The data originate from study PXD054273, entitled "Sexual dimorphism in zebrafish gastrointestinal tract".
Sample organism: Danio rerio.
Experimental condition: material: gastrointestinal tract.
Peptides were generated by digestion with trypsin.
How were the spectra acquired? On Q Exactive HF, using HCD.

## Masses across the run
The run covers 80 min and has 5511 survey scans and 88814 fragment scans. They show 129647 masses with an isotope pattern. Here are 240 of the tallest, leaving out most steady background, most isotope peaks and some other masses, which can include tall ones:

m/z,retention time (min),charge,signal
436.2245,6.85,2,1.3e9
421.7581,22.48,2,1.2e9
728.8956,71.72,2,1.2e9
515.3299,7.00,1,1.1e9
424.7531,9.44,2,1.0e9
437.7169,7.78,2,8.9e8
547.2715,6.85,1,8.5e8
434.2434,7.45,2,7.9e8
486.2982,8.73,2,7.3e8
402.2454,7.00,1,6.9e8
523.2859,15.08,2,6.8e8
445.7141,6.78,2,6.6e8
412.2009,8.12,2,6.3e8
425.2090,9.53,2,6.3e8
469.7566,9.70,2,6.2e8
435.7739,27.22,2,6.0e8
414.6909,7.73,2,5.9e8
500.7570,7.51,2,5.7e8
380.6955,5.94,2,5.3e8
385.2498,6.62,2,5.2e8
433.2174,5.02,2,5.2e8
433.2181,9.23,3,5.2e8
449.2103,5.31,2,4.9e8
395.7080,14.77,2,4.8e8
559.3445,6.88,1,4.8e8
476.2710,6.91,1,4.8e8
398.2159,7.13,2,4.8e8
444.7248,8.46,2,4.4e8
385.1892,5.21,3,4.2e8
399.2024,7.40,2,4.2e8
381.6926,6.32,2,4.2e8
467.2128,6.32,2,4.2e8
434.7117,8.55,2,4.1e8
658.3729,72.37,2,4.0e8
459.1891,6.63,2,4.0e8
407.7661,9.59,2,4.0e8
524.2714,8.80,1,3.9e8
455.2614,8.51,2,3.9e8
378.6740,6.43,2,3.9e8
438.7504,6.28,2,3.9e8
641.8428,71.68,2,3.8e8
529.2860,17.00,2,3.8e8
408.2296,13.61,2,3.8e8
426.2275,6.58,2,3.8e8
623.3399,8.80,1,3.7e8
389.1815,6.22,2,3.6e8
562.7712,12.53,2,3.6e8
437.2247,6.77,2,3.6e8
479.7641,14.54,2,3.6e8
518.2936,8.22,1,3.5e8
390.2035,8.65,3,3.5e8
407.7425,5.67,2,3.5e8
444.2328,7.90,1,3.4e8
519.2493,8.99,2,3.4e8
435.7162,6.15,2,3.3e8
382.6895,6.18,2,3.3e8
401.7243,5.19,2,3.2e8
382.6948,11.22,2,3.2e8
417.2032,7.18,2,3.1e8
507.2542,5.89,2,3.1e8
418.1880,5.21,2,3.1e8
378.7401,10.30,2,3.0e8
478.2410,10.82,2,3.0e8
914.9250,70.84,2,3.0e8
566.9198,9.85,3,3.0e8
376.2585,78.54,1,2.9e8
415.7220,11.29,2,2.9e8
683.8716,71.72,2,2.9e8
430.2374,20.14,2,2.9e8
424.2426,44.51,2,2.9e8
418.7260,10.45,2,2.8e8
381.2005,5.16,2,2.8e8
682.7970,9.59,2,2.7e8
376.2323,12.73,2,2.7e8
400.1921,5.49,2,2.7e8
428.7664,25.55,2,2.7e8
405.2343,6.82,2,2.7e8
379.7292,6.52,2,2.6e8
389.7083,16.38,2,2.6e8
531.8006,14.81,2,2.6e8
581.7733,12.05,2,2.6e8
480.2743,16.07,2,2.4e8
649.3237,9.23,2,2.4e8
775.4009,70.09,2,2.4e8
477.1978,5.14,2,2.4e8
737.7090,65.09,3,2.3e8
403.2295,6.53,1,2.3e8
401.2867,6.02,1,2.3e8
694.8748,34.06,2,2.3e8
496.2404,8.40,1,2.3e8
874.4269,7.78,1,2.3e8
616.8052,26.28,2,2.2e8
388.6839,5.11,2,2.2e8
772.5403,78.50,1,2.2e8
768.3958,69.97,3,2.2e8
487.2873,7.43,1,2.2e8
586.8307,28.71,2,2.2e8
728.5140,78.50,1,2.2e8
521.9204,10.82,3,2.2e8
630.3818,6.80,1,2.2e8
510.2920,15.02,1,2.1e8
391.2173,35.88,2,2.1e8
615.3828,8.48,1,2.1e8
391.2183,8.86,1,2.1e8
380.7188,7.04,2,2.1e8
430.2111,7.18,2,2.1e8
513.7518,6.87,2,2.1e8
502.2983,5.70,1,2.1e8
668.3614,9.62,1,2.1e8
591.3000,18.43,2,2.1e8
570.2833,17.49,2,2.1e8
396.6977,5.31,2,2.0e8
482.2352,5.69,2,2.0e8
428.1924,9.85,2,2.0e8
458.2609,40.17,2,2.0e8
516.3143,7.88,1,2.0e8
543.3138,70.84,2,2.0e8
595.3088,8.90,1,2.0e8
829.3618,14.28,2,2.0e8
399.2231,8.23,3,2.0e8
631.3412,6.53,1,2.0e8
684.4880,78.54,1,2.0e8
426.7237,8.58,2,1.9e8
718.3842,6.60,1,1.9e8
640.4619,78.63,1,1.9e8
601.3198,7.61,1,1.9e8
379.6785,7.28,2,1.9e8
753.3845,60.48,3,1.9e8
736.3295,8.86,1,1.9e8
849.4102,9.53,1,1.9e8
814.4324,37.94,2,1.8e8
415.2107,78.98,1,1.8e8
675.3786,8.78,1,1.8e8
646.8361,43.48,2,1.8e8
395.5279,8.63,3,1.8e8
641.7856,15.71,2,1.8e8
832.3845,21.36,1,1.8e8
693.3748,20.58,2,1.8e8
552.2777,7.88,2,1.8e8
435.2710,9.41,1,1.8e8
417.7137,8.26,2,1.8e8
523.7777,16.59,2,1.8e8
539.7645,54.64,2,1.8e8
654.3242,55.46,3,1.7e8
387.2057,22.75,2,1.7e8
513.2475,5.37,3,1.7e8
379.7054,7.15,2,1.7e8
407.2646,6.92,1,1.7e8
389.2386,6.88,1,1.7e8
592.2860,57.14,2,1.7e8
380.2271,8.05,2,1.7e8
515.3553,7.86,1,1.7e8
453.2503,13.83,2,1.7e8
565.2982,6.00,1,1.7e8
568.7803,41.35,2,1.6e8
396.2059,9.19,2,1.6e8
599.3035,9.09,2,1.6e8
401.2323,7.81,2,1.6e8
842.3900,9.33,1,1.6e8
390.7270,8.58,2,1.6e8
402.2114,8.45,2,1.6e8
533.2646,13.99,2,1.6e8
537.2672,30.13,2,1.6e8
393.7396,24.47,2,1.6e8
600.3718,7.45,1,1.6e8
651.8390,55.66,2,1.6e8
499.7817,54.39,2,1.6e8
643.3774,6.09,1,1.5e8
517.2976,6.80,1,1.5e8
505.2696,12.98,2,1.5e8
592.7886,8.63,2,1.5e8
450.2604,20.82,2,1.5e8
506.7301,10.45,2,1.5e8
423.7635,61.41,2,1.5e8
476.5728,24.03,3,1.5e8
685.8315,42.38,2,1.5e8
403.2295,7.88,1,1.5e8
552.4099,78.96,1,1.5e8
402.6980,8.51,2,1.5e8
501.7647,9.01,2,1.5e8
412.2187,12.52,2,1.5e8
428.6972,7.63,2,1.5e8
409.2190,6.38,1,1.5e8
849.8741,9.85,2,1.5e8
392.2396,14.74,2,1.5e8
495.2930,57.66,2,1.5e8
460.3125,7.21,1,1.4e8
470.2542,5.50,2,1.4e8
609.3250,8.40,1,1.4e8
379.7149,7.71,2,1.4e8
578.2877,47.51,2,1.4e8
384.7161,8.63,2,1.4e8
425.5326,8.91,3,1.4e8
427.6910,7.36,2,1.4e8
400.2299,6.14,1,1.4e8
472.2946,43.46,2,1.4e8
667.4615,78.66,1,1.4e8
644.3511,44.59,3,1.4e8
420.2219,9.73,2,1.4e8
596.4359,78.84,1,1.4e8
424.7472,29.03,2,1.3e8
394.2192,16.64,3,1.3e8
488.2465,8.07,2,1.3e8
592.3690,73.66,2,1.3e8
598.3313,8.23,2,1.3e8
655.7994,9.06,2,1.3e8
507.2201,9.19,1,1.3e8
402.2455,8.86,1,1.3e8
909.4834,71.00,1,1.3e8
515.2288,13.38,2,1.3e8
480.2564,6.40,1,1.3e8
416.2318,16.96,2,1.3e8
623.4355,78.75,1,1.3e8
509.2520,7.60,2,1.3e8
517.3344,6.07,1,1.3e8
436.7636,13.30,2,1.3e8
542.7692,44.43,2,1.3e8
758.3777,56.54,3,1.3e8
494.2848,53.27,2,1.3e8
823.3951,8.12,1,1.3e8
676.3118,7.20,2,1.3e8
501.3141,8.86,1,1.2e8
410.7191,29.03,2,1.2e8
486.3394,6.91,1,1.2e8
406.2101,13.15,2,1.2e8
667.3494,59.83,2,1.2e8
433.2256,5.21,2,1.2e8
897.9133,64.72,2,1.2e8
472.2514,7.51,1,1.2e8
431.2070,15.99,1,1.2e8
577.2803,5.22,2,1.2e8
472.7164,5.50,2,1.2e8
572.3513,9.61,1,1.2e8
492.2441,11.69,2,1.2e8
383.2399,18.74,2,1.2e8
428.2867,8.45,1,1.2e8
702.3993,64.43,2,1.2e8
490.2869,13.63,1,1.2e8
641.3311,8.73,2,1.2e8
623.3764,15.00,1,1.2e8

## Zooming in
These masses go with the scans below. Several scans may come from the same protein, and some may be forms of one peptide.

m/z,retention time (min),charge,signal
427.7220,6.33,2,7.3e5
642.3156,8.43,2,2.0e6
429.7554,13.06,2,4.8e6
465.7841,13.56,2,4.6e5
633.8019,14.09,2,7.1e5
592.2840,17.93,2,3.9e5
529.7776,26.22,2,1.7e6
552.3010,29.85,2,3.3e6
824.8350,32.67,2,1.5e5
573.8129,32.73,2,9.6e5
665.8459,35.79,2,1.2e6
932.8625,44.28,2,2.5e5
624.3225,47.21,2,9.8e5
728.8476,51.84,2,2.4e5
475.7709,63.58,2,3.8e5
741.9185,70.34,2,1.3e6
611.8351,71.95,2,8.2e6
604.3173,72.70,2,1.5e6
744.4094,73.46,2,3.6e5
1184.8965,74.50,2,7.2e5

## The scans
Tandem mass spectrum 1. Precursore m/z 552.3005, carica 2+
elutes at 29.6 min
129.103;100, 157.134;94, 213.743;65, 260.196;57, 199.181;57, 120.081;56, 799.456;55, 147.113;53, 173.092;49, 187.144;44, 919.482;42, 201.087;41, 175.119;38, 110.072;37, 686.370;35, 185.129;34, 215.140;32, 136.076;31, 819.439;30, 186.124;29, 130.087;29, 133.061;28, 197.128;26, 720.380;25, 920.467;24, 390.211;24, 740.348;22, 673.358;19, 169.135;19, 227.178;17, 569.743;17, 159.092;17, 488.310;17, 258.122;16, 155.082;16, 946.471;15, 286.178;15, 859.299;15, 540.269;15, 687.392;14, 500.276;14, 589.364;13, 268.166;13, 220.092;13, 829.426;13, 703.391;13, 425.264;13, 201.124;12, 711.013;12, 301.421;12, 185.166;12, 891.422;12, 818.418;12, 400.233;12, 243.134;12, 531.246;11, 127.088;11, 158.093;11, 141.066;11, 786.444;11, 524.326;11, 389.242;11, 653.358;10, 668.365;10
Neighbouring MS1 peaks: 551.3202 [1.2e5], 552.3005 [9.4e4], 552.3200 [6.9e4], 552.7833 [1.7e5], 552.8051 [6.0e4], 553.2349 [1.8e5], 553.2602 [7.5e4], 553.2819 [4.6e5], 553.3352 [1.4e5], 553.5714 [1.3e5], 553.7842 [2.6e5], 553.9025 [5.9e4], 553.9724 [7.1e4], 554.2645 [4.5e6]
Peak assignments: 147.11 y1 +K; 389.24 y3 +IE; 589.36 y5 +SL; 703.39 y6 +N; 818.42 y7 +D; 919.48 y8 +T; 185.13 b2 +AL; 286.18 b3 +T; 129.10 y1-18; 130.09 y1-17; 686.37 y6-17; 268.17 b3-18; 157.13 a2
Peptide candidates:
1. ALTDNSLIEK: 0.98

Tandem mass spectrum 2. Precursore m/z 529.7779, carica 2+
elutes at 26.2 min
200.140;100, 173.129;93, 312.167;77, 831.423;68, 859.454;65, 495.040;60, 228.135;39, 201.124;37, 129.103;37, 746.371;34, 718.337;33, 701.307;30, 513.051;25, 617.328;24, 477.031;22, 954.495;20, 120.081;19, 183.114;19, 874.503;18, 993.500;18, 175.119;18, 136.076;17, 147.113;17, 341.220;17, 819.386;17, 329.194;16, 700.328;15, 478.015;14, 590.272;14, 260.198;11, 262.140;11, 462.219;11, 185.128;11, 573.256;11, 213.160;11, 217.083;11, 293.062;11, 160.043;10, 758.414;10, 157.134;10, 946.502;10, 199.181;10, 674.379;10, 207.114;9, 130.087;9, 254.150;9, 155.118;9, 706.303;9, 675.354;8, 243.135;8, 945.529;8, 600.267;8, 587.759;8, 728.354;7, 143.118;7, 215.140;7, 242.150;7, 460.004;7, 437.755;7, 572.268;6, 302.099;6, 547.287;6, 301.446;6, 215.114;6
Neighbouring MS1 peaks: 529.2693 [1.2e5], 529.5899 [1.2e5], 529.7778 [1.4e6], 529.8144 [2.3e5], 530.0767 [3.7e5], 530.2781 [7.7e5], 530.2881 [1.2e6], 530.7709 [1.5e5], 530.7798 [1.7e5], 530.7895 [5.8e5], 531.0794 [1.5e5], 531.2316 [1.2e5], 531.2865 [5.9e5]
Peak assignments: 147.11 y1 +K; 262.14 y2 +D; 462.22 y4 +AE; 590.27 y5 +Q; 718.34 y6 +Q; 831.42 y7 +I; 228.14 b2 +NL; 341.22 b3 +I; 129.10 y1-18; 130.09 y1-17; 572.27 y5-18; 573.26 y5-17; 700.33 y6-18; 701.31 y6-17; 200.14 a2
Peptide candidates:
1. NLIQQAEDK: 0.99

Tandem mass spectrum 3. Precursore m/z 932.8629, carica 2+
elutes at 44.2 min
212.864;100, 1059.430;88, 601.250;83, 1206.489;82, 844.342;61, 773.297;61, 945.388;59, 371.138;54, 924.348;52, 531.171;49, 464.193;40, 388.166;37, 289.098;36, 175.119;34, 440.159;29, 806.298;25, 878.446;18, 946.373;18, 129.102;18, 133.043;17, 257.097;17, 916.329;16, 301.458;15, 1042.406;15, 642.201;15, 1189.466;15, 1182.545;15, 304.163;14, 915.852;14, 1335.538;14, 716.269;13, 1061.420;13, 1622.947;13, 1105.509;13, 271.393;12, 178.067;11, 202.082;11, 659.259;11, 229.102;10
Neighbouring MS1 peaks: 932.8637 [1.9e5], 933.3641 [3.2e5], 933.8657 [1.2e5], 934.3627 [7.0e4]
Peak assignments: 175.12 y1 +R; 304.16 y2 +E; 464.19 y3 +C(cam); 601.25 y4 +H; 716.27 y5 +D; 773.30 y6 +G; 844.34 y7 +A; 945.39 y8 +T; 1059.43 y9 +N; 1206.49 y10 +F; 257.10 b2 +C(pyrocam)L; 371.14 b3 +N; 531.17 b4 +C(cam); 806.30 b6 +QF; 1042.41 y9-17; 1189.47 y10-17; 659.26 y11-17^2; 642.20 b5-17; 229.10 a2; 924.35 precursor-17^2; 289.10 int. C(cam)Q; 388.17 int. LNC(cam); 133.04 immonium C(cam)
Peptide candidates:
1. C(pyrocam)LNC(cam)QFNTAGDHC(cam)ER: 0.75

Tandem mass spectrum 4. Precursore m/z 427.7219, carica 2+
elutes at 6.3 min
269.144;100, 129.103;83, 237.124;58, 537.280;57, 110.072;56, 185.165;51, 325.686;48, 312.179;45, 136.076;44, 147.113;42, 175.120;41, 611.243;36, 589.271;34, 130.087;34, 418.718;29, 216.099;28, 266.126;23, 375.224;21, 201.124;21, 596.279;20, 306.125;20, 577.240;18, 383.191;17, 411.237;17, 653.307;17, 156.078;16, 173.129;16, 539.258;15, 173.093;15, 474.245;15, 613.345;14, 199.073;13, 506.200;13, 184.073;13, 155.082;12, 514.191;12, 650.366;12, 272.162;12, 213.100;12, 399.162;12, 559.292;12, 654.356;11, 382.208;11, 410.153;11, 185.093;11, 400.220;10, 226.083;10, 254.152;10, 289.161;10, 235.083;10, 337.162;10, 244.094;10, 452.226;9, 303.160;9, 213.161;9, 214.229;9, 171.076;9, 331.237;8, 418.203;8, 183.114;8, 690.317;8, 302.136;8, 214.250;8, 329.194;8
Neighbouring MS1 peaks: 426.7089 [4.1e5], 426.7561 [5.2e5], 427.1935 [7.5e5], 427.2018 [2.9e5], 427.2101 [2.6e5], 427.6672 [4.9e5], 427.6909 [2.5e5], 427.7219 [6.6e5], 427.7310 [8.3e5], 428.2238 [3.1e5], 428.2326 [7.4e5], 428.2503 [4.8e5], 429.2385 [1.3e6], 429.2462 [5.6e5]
Peak assignments: 147.11 y1 +K; 331.24 y3 +AL; 654.36 y6 +ADH; 129.10 y1-18; 130.09 y1-17; 506.20 b5-18; 577.24 b6-18; 690.32 b7-18; 173.09 a2; 418.72 precursor-18^2; 110.07 immonium H
Peptide candidates:
1. EAADHALK: 0.90

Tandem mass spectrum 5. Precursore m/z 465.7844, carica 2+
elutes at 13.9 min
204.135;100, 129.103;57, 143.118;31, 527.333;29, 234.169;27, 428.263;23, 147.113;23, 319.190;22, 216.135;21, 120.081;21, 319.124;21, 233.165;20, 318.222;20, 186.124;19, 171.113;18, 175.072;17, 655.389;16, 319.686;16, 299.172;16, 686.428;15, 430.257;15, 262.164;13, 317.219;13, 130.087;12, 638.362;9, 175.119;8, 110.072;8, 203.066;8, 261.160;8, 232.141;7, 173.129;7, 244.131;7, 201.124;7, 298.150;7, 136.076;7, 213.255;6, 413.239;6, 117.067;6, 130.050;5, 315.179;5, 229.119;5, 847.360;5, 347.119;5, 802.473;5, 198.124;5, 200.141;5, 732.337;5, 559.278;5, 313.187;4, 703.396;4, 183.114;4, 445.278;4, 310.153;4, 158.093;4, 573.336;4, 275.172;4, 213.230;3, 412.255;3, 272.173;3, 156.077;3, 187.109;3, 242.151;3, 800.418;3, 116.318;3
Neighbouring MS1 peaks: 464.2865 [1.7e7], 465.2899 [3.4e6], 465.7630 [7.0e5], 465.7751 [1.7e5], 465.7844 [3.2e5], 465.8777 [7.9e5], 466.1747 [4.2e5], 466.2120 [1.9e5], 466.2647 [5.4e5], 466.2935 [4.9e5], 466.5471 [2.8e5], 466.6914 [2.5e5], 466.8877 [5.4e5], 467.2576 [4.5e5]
Peak assignments: 147.11 y1 +K; 204.14 y2 +G; 261.16 y3 +G; 703.40 y7; 802.47 y8 +V; 129.10 y1-18; 130.09 y1-17; 186.12 y2-18; 187.11 y2-17; 244.13 y3-17; 413.24 int. LELG
Peptide candidates:
1. KVSLELGGK: 0.80

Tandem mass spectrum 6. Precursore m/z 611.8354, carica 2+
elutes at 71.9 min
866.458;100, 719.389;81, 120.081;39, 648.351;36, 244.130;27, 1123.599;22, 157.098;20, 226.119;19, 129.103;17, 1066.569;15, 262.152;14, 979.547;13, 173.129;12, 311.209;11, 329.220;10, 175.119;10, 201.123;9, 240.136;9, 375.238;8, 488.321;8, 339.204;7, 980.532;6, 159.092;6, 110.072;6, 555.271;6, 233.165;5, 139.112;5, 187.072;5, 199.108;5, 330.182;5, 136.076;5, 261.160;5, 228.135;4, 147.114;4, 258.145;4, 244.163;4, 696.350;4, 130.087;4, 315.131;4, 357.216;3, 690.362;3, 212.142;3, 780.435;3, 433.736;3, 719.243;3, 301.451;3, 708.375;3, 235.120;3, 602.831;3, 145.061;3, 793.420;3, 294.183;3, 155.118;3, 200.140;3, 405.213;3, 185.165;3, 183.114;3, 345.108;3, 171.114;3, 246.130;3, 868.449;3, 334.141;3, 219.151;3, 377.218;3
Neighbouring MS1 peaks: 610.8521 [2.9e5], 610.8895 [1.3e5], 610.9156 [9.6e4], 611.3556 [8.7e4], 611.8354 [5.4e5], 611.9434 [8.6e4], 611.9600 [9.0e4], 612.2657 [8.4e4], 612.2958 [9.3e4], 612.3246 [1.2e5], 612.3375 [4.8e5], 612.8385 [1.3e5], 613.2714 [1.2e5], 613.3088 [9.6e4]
Peak assignments: 175.12 y1 +R; 262.15 y2 +S; 375.24 y3 +I; 488.32 y4 +L; 648.35 y5 +C(cam); 719.39 y6 +A; 866.46 y7 +F; 433.74 y7^2; 979.55 y8 +L; 1066.57 y9 +S; 1123.60 y10 +G; 157.10 b2 +VG; 244.13 b3 +S; 357.22 b4 +L; 226.12 b3-18; 339.20 b4-18; 129.10 a2; 329.22 a4; 602.83 precursor-18^2; 145.06 int. GS; 173.13 int. SL-28; 183.11 int. SL-18; 201.12 int. SL; 233.17 int. LF-28; 240.14 int. GSL-18; 258.15 int. GSL; 261.16 int. LF; 405.21 int. GSLF; 120.08 immonium F
Peptide candidates:
1. VGSLFAC(cam)LISR: 0.99

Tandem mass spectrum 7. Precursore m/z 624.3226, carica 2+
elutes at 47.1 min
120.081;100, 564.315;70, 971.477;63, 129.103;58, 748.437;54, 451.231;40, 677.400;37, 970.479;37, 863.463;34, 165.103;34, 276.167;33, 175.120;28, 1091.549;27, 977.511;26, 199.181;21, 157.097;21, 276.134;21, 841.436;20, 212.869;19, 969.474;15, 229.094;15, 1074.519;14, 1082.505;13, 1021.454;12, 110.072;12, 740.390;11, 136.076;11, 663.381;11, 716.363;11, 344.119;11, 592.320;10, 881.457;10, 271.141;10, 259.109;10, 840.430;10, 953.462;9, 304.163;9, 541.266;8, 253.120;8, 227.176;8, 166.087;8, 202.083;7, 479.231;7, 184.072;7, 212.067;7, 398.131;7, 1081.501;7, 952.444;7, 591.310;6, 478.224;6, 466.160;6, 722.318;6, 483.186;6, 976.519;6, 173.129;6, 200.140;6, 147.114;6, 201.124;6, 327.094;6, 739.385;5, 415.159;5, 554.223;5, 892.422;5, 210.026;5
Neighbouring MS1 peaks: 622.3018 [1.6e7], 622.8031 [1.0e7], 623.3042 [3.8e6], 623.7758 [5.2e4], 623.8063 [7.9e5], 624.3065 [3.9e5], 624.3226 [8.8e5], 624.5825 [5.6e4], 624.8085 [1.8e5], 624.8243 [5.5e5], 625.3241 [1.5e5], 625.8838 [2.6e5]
Peak assignments: 175.12 y1 +R; 304.16 y2 +E; 451.23 y3 +F; 564.32 y4 +I; 677.40 y5 +I; 748.44 y6 +A; 863.46 y7 +D; 977.51 y8 +N; 1091.55 y9 +N; 157.10 b2 +GV; 271.14 b3 +N; 1074.52 y9-17; 483.19 b5-17; 554.22 b6-17; 129.10 a2; 199.18 int. II-28; 227.18 int. II; 229.09 int. NN; 344.12 int. NND; 415.16 int. NNDA; 120.08 immonium F
Peptide candidates:
1. GVNNDAIIFER: 0.99

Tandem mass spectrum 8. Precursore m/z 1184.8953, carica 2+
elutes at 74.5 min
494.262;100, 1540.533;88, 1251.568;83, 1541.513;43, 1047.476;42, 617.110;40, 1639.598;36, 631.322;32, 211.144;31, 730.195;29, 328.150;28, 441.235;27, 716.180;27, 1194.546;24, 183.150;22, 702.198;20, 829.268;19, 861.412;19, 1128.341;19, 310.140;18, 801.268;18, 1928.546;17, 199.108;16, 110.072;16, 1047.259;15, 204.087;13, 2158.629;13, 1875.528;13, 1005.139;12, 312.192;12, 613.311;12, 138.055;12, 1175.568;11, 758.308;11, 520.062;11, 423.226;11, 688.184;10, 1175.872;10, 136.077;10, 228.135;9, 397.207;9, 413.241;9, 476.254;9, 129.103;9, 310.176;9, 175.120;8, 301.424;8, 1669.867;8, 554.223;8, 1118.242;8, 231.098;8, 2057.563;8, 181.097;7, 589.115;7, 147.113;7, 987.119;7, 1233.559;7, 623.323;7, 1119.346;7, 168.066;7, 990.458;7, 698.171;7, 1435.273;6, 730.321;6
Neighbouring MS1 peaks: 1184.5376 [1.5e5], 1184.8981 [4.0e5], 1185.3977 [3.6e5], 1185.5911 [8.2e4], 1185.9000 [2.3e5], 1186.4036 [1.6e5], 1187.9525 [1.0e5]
Peak assignments: no assignments
Peptide candidates: unidentified

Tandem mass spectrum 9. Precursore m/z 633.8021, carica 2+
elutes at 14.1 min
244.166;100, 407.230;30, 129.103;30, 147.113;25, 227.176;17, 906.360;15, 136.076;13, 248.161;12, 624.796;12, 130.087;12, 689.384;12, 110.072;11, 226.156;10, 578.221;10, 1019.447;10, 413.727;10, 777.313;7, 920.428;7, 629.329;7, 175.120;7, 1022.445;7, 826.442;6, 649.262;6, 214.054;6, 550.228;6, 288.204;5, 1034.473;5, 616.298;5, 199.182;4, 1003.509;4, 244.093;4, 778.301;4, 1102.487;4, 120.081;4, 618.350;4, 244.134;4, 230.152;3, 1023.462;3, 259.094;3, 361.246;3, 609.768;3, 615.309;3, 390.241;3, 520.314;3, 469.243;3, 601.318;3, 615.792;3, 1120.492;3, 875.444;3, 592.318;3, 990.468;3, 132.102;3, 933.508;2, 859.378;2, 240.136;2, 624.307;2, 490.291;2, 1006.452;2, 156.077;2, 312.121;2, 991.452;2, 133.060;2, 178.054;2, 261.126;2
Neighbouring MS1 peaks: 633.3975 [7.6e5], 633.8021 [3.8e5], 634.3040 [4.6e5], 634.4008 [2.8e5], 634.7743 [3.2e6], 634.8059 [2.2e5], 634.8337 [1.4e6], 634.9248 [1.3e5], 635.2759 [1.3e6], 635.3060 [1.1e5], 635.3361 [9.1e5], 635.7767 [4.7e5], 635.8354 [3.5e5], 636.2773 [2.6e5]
Peak assignments: 147.11 y1 +K; 248.16 y2 +T; 361.25 y3 +L; 490.29 y4 +E; 618.35 y5 +Q; 689.38 y6 +A; 826.44 y7 +H; 413.73 y7^2; 312.12 b3 +(pyro)-QAE; 578.22 b5 +EH; 649.26 b6 +A; 777.31 b7 +Q; 906.36 b8 +E; 1019.45 b9 +L; 1120.49 b10 +T; 129.10 y1-18; 130.09 y1-17; 230.15 y2-18; 601.32 y5-17; 469.24 y8-18^2; 1102.49 b10-18; 550.23 a5; 991.45 a9; 624.80 precursor-18^2; 110.07 immonium H
Peptide candidates:
1. (pyro)-QAEEHAQELTK: 0.99

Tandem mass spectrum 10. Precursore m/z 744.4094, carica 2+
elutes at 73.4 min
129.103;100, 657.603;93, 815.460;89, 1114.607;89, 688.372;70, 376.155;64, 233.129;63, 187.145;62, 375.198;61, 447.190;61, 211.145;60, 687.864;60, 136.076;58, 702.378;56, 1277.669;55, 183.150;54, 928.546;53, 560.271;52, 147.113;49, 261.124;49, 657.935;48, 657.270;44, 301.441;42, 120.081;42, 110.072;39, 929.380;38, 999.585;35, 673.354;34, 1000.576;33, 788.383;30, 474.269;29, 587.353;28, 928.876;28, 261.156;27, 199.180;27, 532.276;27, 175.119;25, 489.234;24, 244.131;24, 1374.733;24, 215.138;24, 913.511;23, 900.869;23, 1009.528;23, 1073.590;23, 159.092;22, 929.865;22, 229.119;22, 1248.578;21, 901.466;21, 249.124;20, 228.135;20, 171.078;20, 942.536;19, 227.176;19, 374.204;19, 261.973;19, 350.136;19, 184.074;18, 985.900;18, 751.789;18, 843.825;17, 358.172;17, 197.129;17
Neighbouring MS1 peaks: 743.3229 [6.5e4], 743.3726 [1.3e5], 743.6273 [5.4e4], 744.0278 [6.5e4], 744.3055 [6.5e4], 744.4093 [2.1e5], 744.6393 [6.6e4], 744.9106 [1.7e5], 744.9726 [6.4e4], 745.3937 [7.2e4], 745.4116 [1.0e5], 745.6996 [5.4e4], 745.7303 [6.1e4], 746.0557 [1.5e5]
Peak assignments: 147.11 y1 +K; 261.16 y2 +N; 375.20 y3 +N; 474.27 y4 +V; 587.35 y5 +L; 702.38 y6 +D; 815.46 y7 +L; 928.55 y8 +I; 999.59 y9 +A; 1114.61 y10 +D; 1277.67 y11 +Y; 1374.73 y12 +P; 687.86 y12^2; 211.15 b2 +IP; 374.20 b3 +Y; 489.23 b4 +D; 560.27 b5 +A; 673.35 b6 +I; 901.47 b8 +LD; 129.10 y1-18; 244.13 y2-17; 358.17 y3-17; 183.15 a2; 532.28 a5; 199.18 int. IL-28; 227.18 int. IL; 229.12 int. LD; 233.13 int. PY-28; 261.12 int. PY; 350.14 int. YDA; 447.19 int. PYDA; 136.08 immonium Y; 688.37 y12^2 M+1
Peptide candidates:
1. IPYDAILDLVNNK: 0.99

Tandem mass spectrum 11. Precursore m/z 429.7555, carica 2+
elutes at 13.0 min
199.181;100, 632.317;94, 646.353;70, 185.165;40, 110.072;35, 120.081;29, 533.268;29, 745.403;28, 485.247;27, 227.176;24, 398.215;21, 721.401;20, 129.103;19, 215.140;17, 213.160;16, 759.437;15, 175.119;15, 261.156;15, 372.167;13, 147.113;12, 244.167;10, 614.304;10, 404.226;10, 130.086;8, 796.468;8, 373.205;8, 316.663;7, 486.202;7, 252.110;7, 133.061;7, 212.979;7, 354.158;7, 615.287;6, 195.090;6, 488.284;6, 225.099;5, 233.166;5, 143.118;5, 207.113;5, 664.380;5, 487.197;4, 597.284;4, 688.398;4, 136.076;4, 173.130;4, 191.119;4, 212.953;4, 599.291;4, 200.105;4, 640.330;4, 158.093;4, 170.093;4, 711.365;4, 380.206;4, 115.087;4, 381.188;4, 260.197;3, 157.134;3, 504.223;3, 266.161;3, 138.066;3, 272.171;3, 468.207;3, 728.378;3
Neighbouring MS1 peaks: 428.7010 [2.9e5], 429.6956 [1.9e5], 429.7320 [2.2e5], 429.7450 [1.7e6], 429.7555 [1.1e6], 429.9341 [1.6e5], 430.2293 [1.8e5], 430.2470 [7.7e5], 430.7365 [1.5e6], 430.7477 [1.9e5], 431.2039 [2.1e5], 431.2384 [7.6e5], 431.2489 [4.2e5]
Peak assignments: 175.12 y1 +R; 404.23 y3 +QT; 533.27 y4 +E; 646.35 y5 +I; 759.44 y6 +L; 213.16 b2 +VL; 158.09 y1-17; 185.17 a2
Peptide candidates:
1. VLIEQTR: 0.85

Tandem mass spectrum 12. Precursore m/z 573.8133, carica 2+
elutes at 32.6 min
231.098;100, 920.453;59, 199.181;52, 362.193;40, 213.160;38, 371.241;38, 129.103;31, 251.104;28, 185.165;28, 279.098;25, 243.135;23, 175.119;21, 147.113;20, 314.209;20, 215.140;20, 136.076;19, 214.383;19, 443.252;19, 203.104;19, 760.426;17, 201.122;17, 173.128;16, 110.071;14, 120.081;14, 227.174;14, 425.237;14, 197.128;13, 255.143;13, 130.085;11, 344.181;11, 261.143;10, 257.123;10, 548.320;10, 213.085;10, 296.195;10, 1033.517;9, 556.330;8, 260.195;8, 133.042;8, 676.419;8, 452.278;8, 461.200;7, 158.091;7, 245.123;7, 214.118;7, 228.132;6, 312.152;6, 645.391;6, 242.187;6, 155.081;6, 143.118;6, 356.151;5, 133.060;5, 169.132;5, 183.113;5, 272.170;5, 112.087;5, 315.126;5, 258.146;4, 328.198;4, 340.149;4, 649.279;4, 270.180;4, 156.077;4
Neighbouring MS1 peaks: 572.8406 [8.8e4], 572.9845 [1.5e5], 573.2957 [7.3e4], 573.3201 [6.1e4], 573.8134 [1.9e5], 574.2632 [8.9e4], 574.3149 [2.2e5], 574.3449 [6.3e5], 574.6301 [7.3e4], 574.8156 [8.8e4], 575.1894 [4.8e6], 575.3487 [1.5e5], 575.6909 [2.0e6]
Peak assignments: 147.11 y1 +K; 260.20 y2 +L; 645.39 y6; 760.43 y7 +D; 920.45 y8 +C(cam); 1033.52 y9 +I; 227.17 b2 +II; 129.10 y1-18; 130.09 y1-17; 242.19 y2-18; 199.18 a2; 133.04 immonium C(cam)
Peptide candidates:
1. IIC(cam)DNTGILK: 0.95

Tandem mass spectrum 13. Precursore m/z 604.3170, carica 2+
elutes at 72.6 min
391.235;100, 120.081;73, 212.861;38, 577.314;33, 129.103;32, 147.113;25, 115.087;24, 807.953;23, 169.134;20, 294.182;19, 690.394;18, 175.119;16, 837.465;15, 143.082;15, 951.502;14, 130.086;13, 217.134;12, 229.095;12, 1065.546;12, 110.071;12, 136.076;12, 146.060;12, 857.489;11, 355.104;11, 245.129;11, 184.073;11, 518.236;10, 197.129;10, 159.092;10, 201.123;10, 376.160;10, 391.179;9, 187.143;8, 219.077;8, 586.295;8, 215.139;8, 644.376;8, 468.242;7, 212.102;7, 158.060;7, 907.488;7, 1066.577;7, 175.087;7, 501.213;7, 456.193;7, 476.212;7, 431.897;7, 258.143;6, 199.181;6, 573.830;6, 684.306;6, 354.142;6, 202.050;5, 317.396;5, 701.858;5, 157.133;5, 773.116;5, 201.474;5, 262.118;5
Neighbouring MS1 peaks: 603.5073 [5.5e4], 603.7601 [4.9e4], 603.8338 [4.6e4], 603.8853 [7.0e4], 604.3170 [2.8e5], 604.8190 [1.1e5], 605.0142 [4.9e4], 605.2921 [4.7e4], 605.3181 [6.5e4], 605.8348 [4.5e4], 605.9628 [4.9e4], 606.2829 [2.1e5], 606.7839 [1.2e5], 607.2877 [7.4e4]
Peak assignments: 147.11 y1 +K; 294.18 y2 +F; 391.24 y3 +P; 577.31 y4 +W; 690.39 y5 +L; 837.47 y6 +F; 951.50 y7 +N; 1065.55 y8 +N; 143.08 b2 +AA; 518.24 b5 +NNF; 129.10 y1-18; 130.09 y1-17; 354.14 b4-17; 501.21 b5-17; 115.09 a2; 217.13 int. PF-28; 229.10 int. NN; 245.13 int. PF; 262.12 int. NF; 376.16 int. NNF; 120.08 immonium F; 159.09 immonium W
Peptide candidates:
1. AANNFLWPFK: 0.99

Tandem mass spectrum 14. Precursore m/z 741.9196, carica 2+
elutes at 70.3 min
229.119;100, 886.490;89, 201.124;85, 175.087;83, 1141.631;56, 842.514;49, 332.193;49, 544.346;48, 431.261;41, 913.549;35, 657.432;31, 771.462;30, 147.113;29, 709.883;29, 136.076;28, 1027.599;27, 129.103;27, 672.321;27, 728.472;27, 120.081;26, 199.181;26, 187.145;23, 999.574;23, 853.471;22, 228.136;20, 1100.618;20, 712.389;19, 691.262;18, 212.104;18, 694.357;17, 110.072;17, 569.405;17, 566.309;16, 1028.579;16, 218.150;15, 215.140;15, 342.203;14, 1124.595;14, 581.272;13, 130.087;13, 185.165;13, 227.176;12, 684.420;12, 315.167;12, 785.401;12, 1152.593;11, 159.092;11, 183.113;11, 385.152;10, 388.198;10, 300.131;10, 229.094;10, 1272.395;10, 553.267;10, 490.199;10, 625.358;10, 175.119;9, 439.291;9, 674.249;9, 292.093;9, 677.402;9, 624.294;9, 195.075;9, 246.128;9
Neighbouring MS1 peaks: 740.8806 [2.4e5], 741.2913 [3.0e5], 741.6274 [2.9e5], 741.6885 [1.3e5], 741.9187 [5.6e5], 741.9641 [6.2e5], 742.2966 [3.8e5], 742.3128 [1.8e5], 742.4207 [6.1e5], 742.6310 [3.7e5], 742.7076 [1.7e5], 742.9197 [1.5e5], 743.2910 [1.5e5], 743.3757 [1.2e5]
Peak assignments: 147.11 y1 +K; 218.15 y2 +A; 332.19 y3 +N; 431.26 y4 +V; 544.35 y5 +L; 657.43 y6 +L; 728.47 y7 +A; 842.51 y8 +N; 913.55 y9 +A; 1027.60 y10 +N; 1141.63 y11 +N; 229.12 b2 +DL; 342.20 b3 +I; 129.10 y1-18; 130.09 y1-17; 315.17 y3-17; 553.27 b5-17; 624.29 b6-17; 201.12 a2; 199.18 int. LI-28; 227.18 int. LI; 228.14 int. IN; 229.09 int. NN; 300.13 int. NNA
Peptide candidates:
1. DLINNANALLVNAK: 0.99

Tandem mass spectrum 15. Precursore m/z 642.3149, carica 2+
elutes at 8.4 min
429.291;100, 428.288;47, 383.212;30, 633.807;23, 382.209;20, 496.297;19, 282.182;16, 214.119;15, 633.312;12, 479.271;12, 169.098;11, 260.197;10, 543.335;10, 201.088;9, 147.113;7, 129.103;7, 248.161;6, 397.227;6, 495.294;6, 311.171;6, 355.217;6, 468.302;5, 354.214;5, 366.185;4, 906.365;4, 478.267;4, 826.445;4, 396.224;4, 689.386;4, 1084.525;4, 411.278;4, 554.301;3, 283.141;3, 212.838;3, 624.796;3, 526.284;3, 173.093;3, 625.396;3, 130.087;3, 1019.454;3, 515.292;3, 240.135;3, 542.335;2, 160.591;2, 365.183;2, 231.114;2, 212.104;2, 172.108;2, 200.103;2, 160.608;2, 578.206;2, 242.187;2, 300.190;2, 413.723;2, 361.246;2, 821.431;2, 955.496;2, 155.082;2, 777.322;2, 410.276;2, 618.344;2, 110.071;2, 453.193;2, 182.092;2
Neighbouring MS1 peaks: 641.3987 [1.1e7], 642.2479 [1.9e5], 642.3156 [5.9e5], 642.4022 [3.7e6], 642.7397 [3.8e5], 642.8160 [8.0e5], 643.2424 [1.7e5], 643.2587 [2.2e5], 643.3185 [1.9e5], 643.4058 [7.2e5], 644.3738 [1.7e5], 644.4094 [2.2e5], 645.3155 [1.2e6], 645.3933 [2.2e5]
Compared with scan 9, the neutral mass is about 17.03 Da heavier. Recurring here: that scan's y1, y2, y3, y5, y6, y7 and y7^2.
Peak assignments: 147.11 y1 +K; 248.16 y2 +T; 361.25 y3 +L; 618.34 y5 +QE; 689.39 y6 +A; 826.45 y7 +H; 413.72 y7^2; 955.50 y8 +E; 1084.53 y9 +E; 200.10 b2 +QA; 129.10 y1-18; 130.09 y1-17; 182.09 b2-18; 777.32 b7-17; 906.37 b8-17; 453.19 b8-18^2; 1019.45 b9-17; 172.11 a2; 633.31 precursor-18^2; 633.81 precursor-17^2; 110.07 immonium H
Peptide candidates:
1. QAEEHAQELTK: 0.99

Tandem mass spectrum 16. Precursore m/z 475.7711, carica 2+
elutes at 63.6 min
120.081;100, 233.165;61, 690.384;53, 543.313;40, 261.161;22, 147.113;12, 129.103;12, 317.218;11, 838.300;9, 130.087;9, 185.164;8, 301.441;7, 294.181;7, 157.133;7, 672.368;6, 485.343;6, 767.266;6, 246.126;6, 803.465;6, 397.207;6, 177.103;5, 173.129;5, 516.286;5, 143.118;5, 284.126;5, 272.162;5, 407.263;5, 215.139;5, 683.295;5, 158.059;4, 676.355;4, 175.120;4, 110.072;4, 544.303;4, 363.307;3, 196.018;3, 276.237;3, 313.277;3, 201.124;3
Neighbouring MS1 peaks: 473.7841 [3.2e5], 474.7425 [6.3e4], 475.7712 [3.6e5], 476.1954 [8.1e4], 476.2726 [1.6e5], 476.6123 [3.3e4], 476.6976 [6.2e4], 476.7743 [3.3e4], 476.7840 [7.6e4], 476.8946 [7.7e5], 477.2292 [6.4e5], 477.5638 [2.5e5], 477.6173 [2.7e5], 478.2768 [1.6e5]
Peak assignments: 147.11 y1 +K; 317.22 y3 +GI; 543.31 y5 +PE; 272.16 y5^2; 690.38 y6 +F; 803.47 y7 +L; 261.16 b2 +FL; 129.10 y1-18; 130.09 y1-17; 672.37 y6-18; 233.17 a2; 284.13 int. PEG; 397.21 int. PEGI; 120.08 immonium F
Peptide candidates:
1. FLFPEGIK: 0.85

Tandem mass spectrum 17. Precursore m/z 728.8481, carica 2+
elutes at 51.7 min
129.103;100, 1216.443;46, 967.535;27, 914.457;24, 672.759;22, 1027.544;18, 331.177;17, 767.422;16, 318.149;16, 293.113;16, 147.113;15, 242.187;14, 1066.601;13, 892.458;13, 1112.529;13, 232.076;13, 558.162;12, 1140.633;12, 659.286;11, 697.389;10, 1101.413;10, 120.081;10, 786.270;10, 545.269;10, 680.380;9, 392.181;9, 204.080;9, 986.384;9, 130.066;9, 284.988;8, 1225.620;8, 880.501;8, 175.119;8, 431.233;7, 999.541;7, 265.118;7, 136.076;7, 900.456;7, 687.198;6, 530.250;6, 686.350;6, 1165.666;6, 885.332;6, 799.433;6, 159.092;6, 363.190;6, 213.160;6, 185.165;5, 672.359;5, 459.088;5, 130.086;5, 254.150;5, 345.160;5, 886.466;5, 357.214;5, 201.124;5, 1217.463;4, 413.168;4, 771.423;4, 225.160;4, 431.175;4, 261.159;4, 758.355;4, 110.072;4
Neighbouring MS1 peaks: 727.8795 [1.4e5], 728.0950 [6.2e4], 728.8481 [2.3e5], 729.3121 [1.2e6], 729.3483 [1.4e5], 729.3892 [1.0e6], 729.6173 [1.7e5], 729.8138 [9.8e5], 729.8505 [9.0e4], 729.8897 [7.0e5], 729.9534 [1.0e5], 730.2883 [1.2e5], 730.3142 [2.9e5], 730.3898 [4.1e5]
Peak assignments: 175.12 y1 +R; 672.36 y6; 892.46 y8 +YG; 1112.53 y10 +GY; 1225.62 y11 +L; 232.08 b2 +C(cam)A; 345.16 b3 +L; 204.08 a2; 136.08 immonium Y
Peptide candidates:
1. C(cam)ALGYYGSPLAER: 0.90
Further peaks fit a co-eluting peptide: IGM(ox)LIDLSHVSEK/2 at m/z 729.39, with 147.11 y1; 318.15 b3; 363.19 y3; 431.23 b4; 686.35 y6; 799.43 y7; 914.46 y8; 1027.54 y9; 1140.63 y10

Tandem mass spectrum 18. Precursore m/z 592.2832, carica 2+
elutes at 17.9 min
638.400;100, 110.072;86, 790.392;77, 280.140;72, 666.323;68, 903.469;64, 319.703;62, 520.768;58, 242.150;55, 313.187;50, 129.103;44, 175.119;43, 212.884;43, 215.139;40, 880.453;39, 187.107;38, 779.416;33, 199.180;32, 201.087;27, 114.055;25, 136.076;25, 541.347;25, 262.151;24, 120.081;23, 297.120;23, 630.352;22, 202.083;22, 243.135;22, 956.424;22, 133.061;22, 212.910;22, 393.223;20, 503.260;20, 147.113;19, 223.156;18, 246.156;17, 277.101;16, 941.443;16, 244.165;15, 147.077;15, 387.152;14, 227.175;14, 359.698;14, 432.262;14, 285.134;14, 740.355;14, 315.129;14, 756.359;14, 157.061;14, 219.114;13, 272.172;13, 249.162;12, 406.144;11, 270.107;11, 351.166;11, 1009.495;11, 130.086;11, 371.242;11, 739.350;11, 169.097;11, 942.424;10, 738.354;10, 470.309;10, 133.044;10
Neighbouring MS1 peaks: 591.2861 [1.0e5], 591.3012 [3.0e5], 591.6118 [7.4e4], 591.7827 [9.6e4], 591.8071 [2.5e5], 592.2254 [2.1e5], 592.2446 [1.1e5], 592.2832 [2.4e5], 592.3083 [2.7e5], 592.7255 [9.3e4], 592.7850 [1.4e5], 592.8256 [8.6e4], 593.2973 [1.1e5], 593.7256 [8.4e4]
Peak assignments: 175.12 y1 +R; 246.16 y2 +A; 503.26 y4 +QE; 666.32 y5 +Y; 779.42 y6 +L; 880.45 y7 +T; 1009.50 y8 +E; 157.06 b2-18; 387.15 b4-18; 147.08 a2; 136.08 immonium Y
Peptide candidates:
1. SSETLYQEAR: 0.99

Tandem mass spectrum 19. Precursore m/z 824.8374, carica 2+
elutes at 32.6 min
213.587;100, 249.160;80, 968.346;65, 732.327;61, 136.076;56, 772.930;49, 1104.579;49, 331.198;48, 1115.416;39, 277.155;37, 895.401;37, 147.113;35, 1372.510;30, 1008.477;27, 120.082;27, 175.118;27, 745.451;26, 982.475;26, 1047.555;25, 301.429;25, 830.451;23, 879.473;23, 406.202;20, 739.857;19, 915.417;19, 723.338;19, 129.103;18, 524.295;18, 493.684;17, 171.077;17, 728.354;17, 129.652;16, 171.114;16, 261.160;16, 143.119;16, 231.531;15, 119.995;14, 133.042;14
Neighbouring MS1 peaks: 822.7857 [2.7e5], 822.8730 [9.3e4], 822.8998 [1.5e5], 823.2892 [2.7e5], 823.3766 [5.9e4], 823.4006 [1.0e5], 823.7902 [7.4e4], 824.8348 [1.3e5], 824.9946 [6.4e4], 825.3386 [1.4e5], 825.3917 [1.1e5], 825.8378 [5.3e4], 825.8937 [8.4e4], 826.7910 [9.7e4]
Peak assignments: 147.11 y1 +K; 331.20 y3 +PS; 968.35 y8; 1115.42 y9 +F; 1372.51 y11 +EQ; 277.16 b2 +LY; 406.20 b3 +E; 129.10 y1-18; 249.16 a2; 120.08 immonium F; 133.04 immonium C(cam); 136.08 immonium Y
Peptide candidates:
1. LYEQFSC(cam)C(cam)DDPSK: 0.85

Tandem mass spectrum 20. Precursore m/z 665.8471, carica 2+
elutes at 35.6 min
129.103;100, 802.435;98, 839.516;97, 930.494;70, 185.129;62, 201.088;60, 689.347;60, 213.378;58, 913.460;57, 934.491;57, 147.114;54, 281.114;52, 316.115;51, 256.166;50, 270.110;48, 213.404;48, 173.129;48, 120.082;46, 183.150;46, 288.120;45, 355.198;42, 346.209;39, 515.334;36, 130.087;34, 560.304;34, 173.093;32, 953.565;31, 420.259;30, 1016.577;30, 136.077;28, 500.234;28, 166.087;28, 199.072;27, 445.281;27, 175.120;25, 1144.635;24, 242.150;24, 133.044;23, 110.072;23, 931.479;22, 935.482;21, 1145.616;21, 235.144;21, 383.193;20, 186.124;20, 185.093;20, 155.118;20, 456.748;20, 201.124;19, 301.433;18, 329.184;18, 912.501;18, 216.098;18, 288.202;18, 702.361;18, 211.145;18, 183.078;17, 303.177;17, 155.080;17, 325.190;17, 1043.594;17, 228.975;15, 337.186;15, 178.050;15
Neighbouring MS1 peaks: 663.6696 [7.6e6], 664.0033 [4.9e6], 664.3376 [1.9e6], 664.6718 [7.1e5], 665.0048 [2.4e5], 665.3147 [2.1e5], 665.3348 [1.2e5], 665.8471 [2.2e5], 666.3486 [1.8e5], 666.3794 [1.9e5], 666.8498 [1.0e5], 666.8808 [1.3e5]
Peak assignments: 147.11 y1 +K; 346.21 y3 +AQ; 445.28 y4 +V; 560.30 y5 +D; 689.35 y6 +E; 802.44 y7 +L; 930.49 y8 +Q; 201.09 b2 +EA; 288.12 b3 +S; 129.10 y1-18; 130.09 y1-17; 329.18 y3-17; 913.46 y8-17; 456.75 y8-18^2; 183.08 b2-18; 270.11 b3-18; 383.19 b4-18; 173.09 a2
Peptide candidates:
1. EASIQLEDVAQK: 0.99

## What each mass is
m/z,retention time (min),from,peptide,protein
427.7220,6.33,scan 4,EAADHALK,lama3
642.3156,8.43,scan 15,QAEEHAQELTK,lama3
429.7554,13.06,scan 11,VLIEQTR,lama3
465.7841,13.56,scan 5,KVSLELGGK (uncertain),"aldh1l2, if the peptide is right"
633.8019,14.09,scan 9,(pyro)-QAEEHAQELTK,lama3
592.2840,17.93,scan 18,SSETLYQEAR,mpx
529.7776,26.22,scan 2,NLIQQAEDK,lama3
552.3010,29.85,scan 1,ALTDNSLIEK,rpl7
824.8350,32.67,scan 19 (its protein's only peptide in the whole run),LYEQFSC(cam)C(cam)DDPSK,rif1 (rests on one peptide)
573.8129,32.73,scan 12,IIC(cam)DNTGILK,mpx
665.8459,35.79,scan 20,EASIQLEDVAQK,lama3
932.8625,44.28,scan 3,C(pyrocam)LNC(cam)QFNTAGDHC(cam)ER (uncertain),"lama3, if the peptide is right"
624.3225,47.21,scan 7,GVNNDAIIFER,lama3
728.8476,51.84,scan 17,C(cam)ALGYYGSPLAER,lama3
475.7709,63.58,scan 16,FLFPEGIK,aldh1l2
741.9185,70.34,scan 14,DLINNANALLVNAK,lama3
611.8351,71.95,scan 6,VGSLFAC(cam)LISR,mpx
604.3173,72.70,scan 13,AANNFLWPFK,rpl7
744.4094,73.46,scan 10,IPYDAILDLVNNK,qsox2
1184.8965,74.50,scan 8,no label,-

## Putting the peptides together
- Scans 1 and 13: 2 peptides of Large ribosomal subunit protein uL30 (rpl7, Q6Q417). These scans cover residues 166-175 and 201-210 of its 246 residues.
- Scans 2, 4, 7, 9, 11, 14, 15, 17 and 20: 8 peptides of Laminin subunit alpha-3 (lama3, A0A8M9Q7C5). These scans cover residues 181-193, 545-555, 602-609, 622-647, 653-661, 778-784 and 1063-1073 of its 1711 residues. Scan 3 may belong here too.
- Scans 6, 12 and 18: 3 peptides of Eosinophil peroxidase isoform 1 precursor (mpx, A0A8M1P4H4). These scans cover residues 422-431, 642-652 and 687-696 of its 893 residues.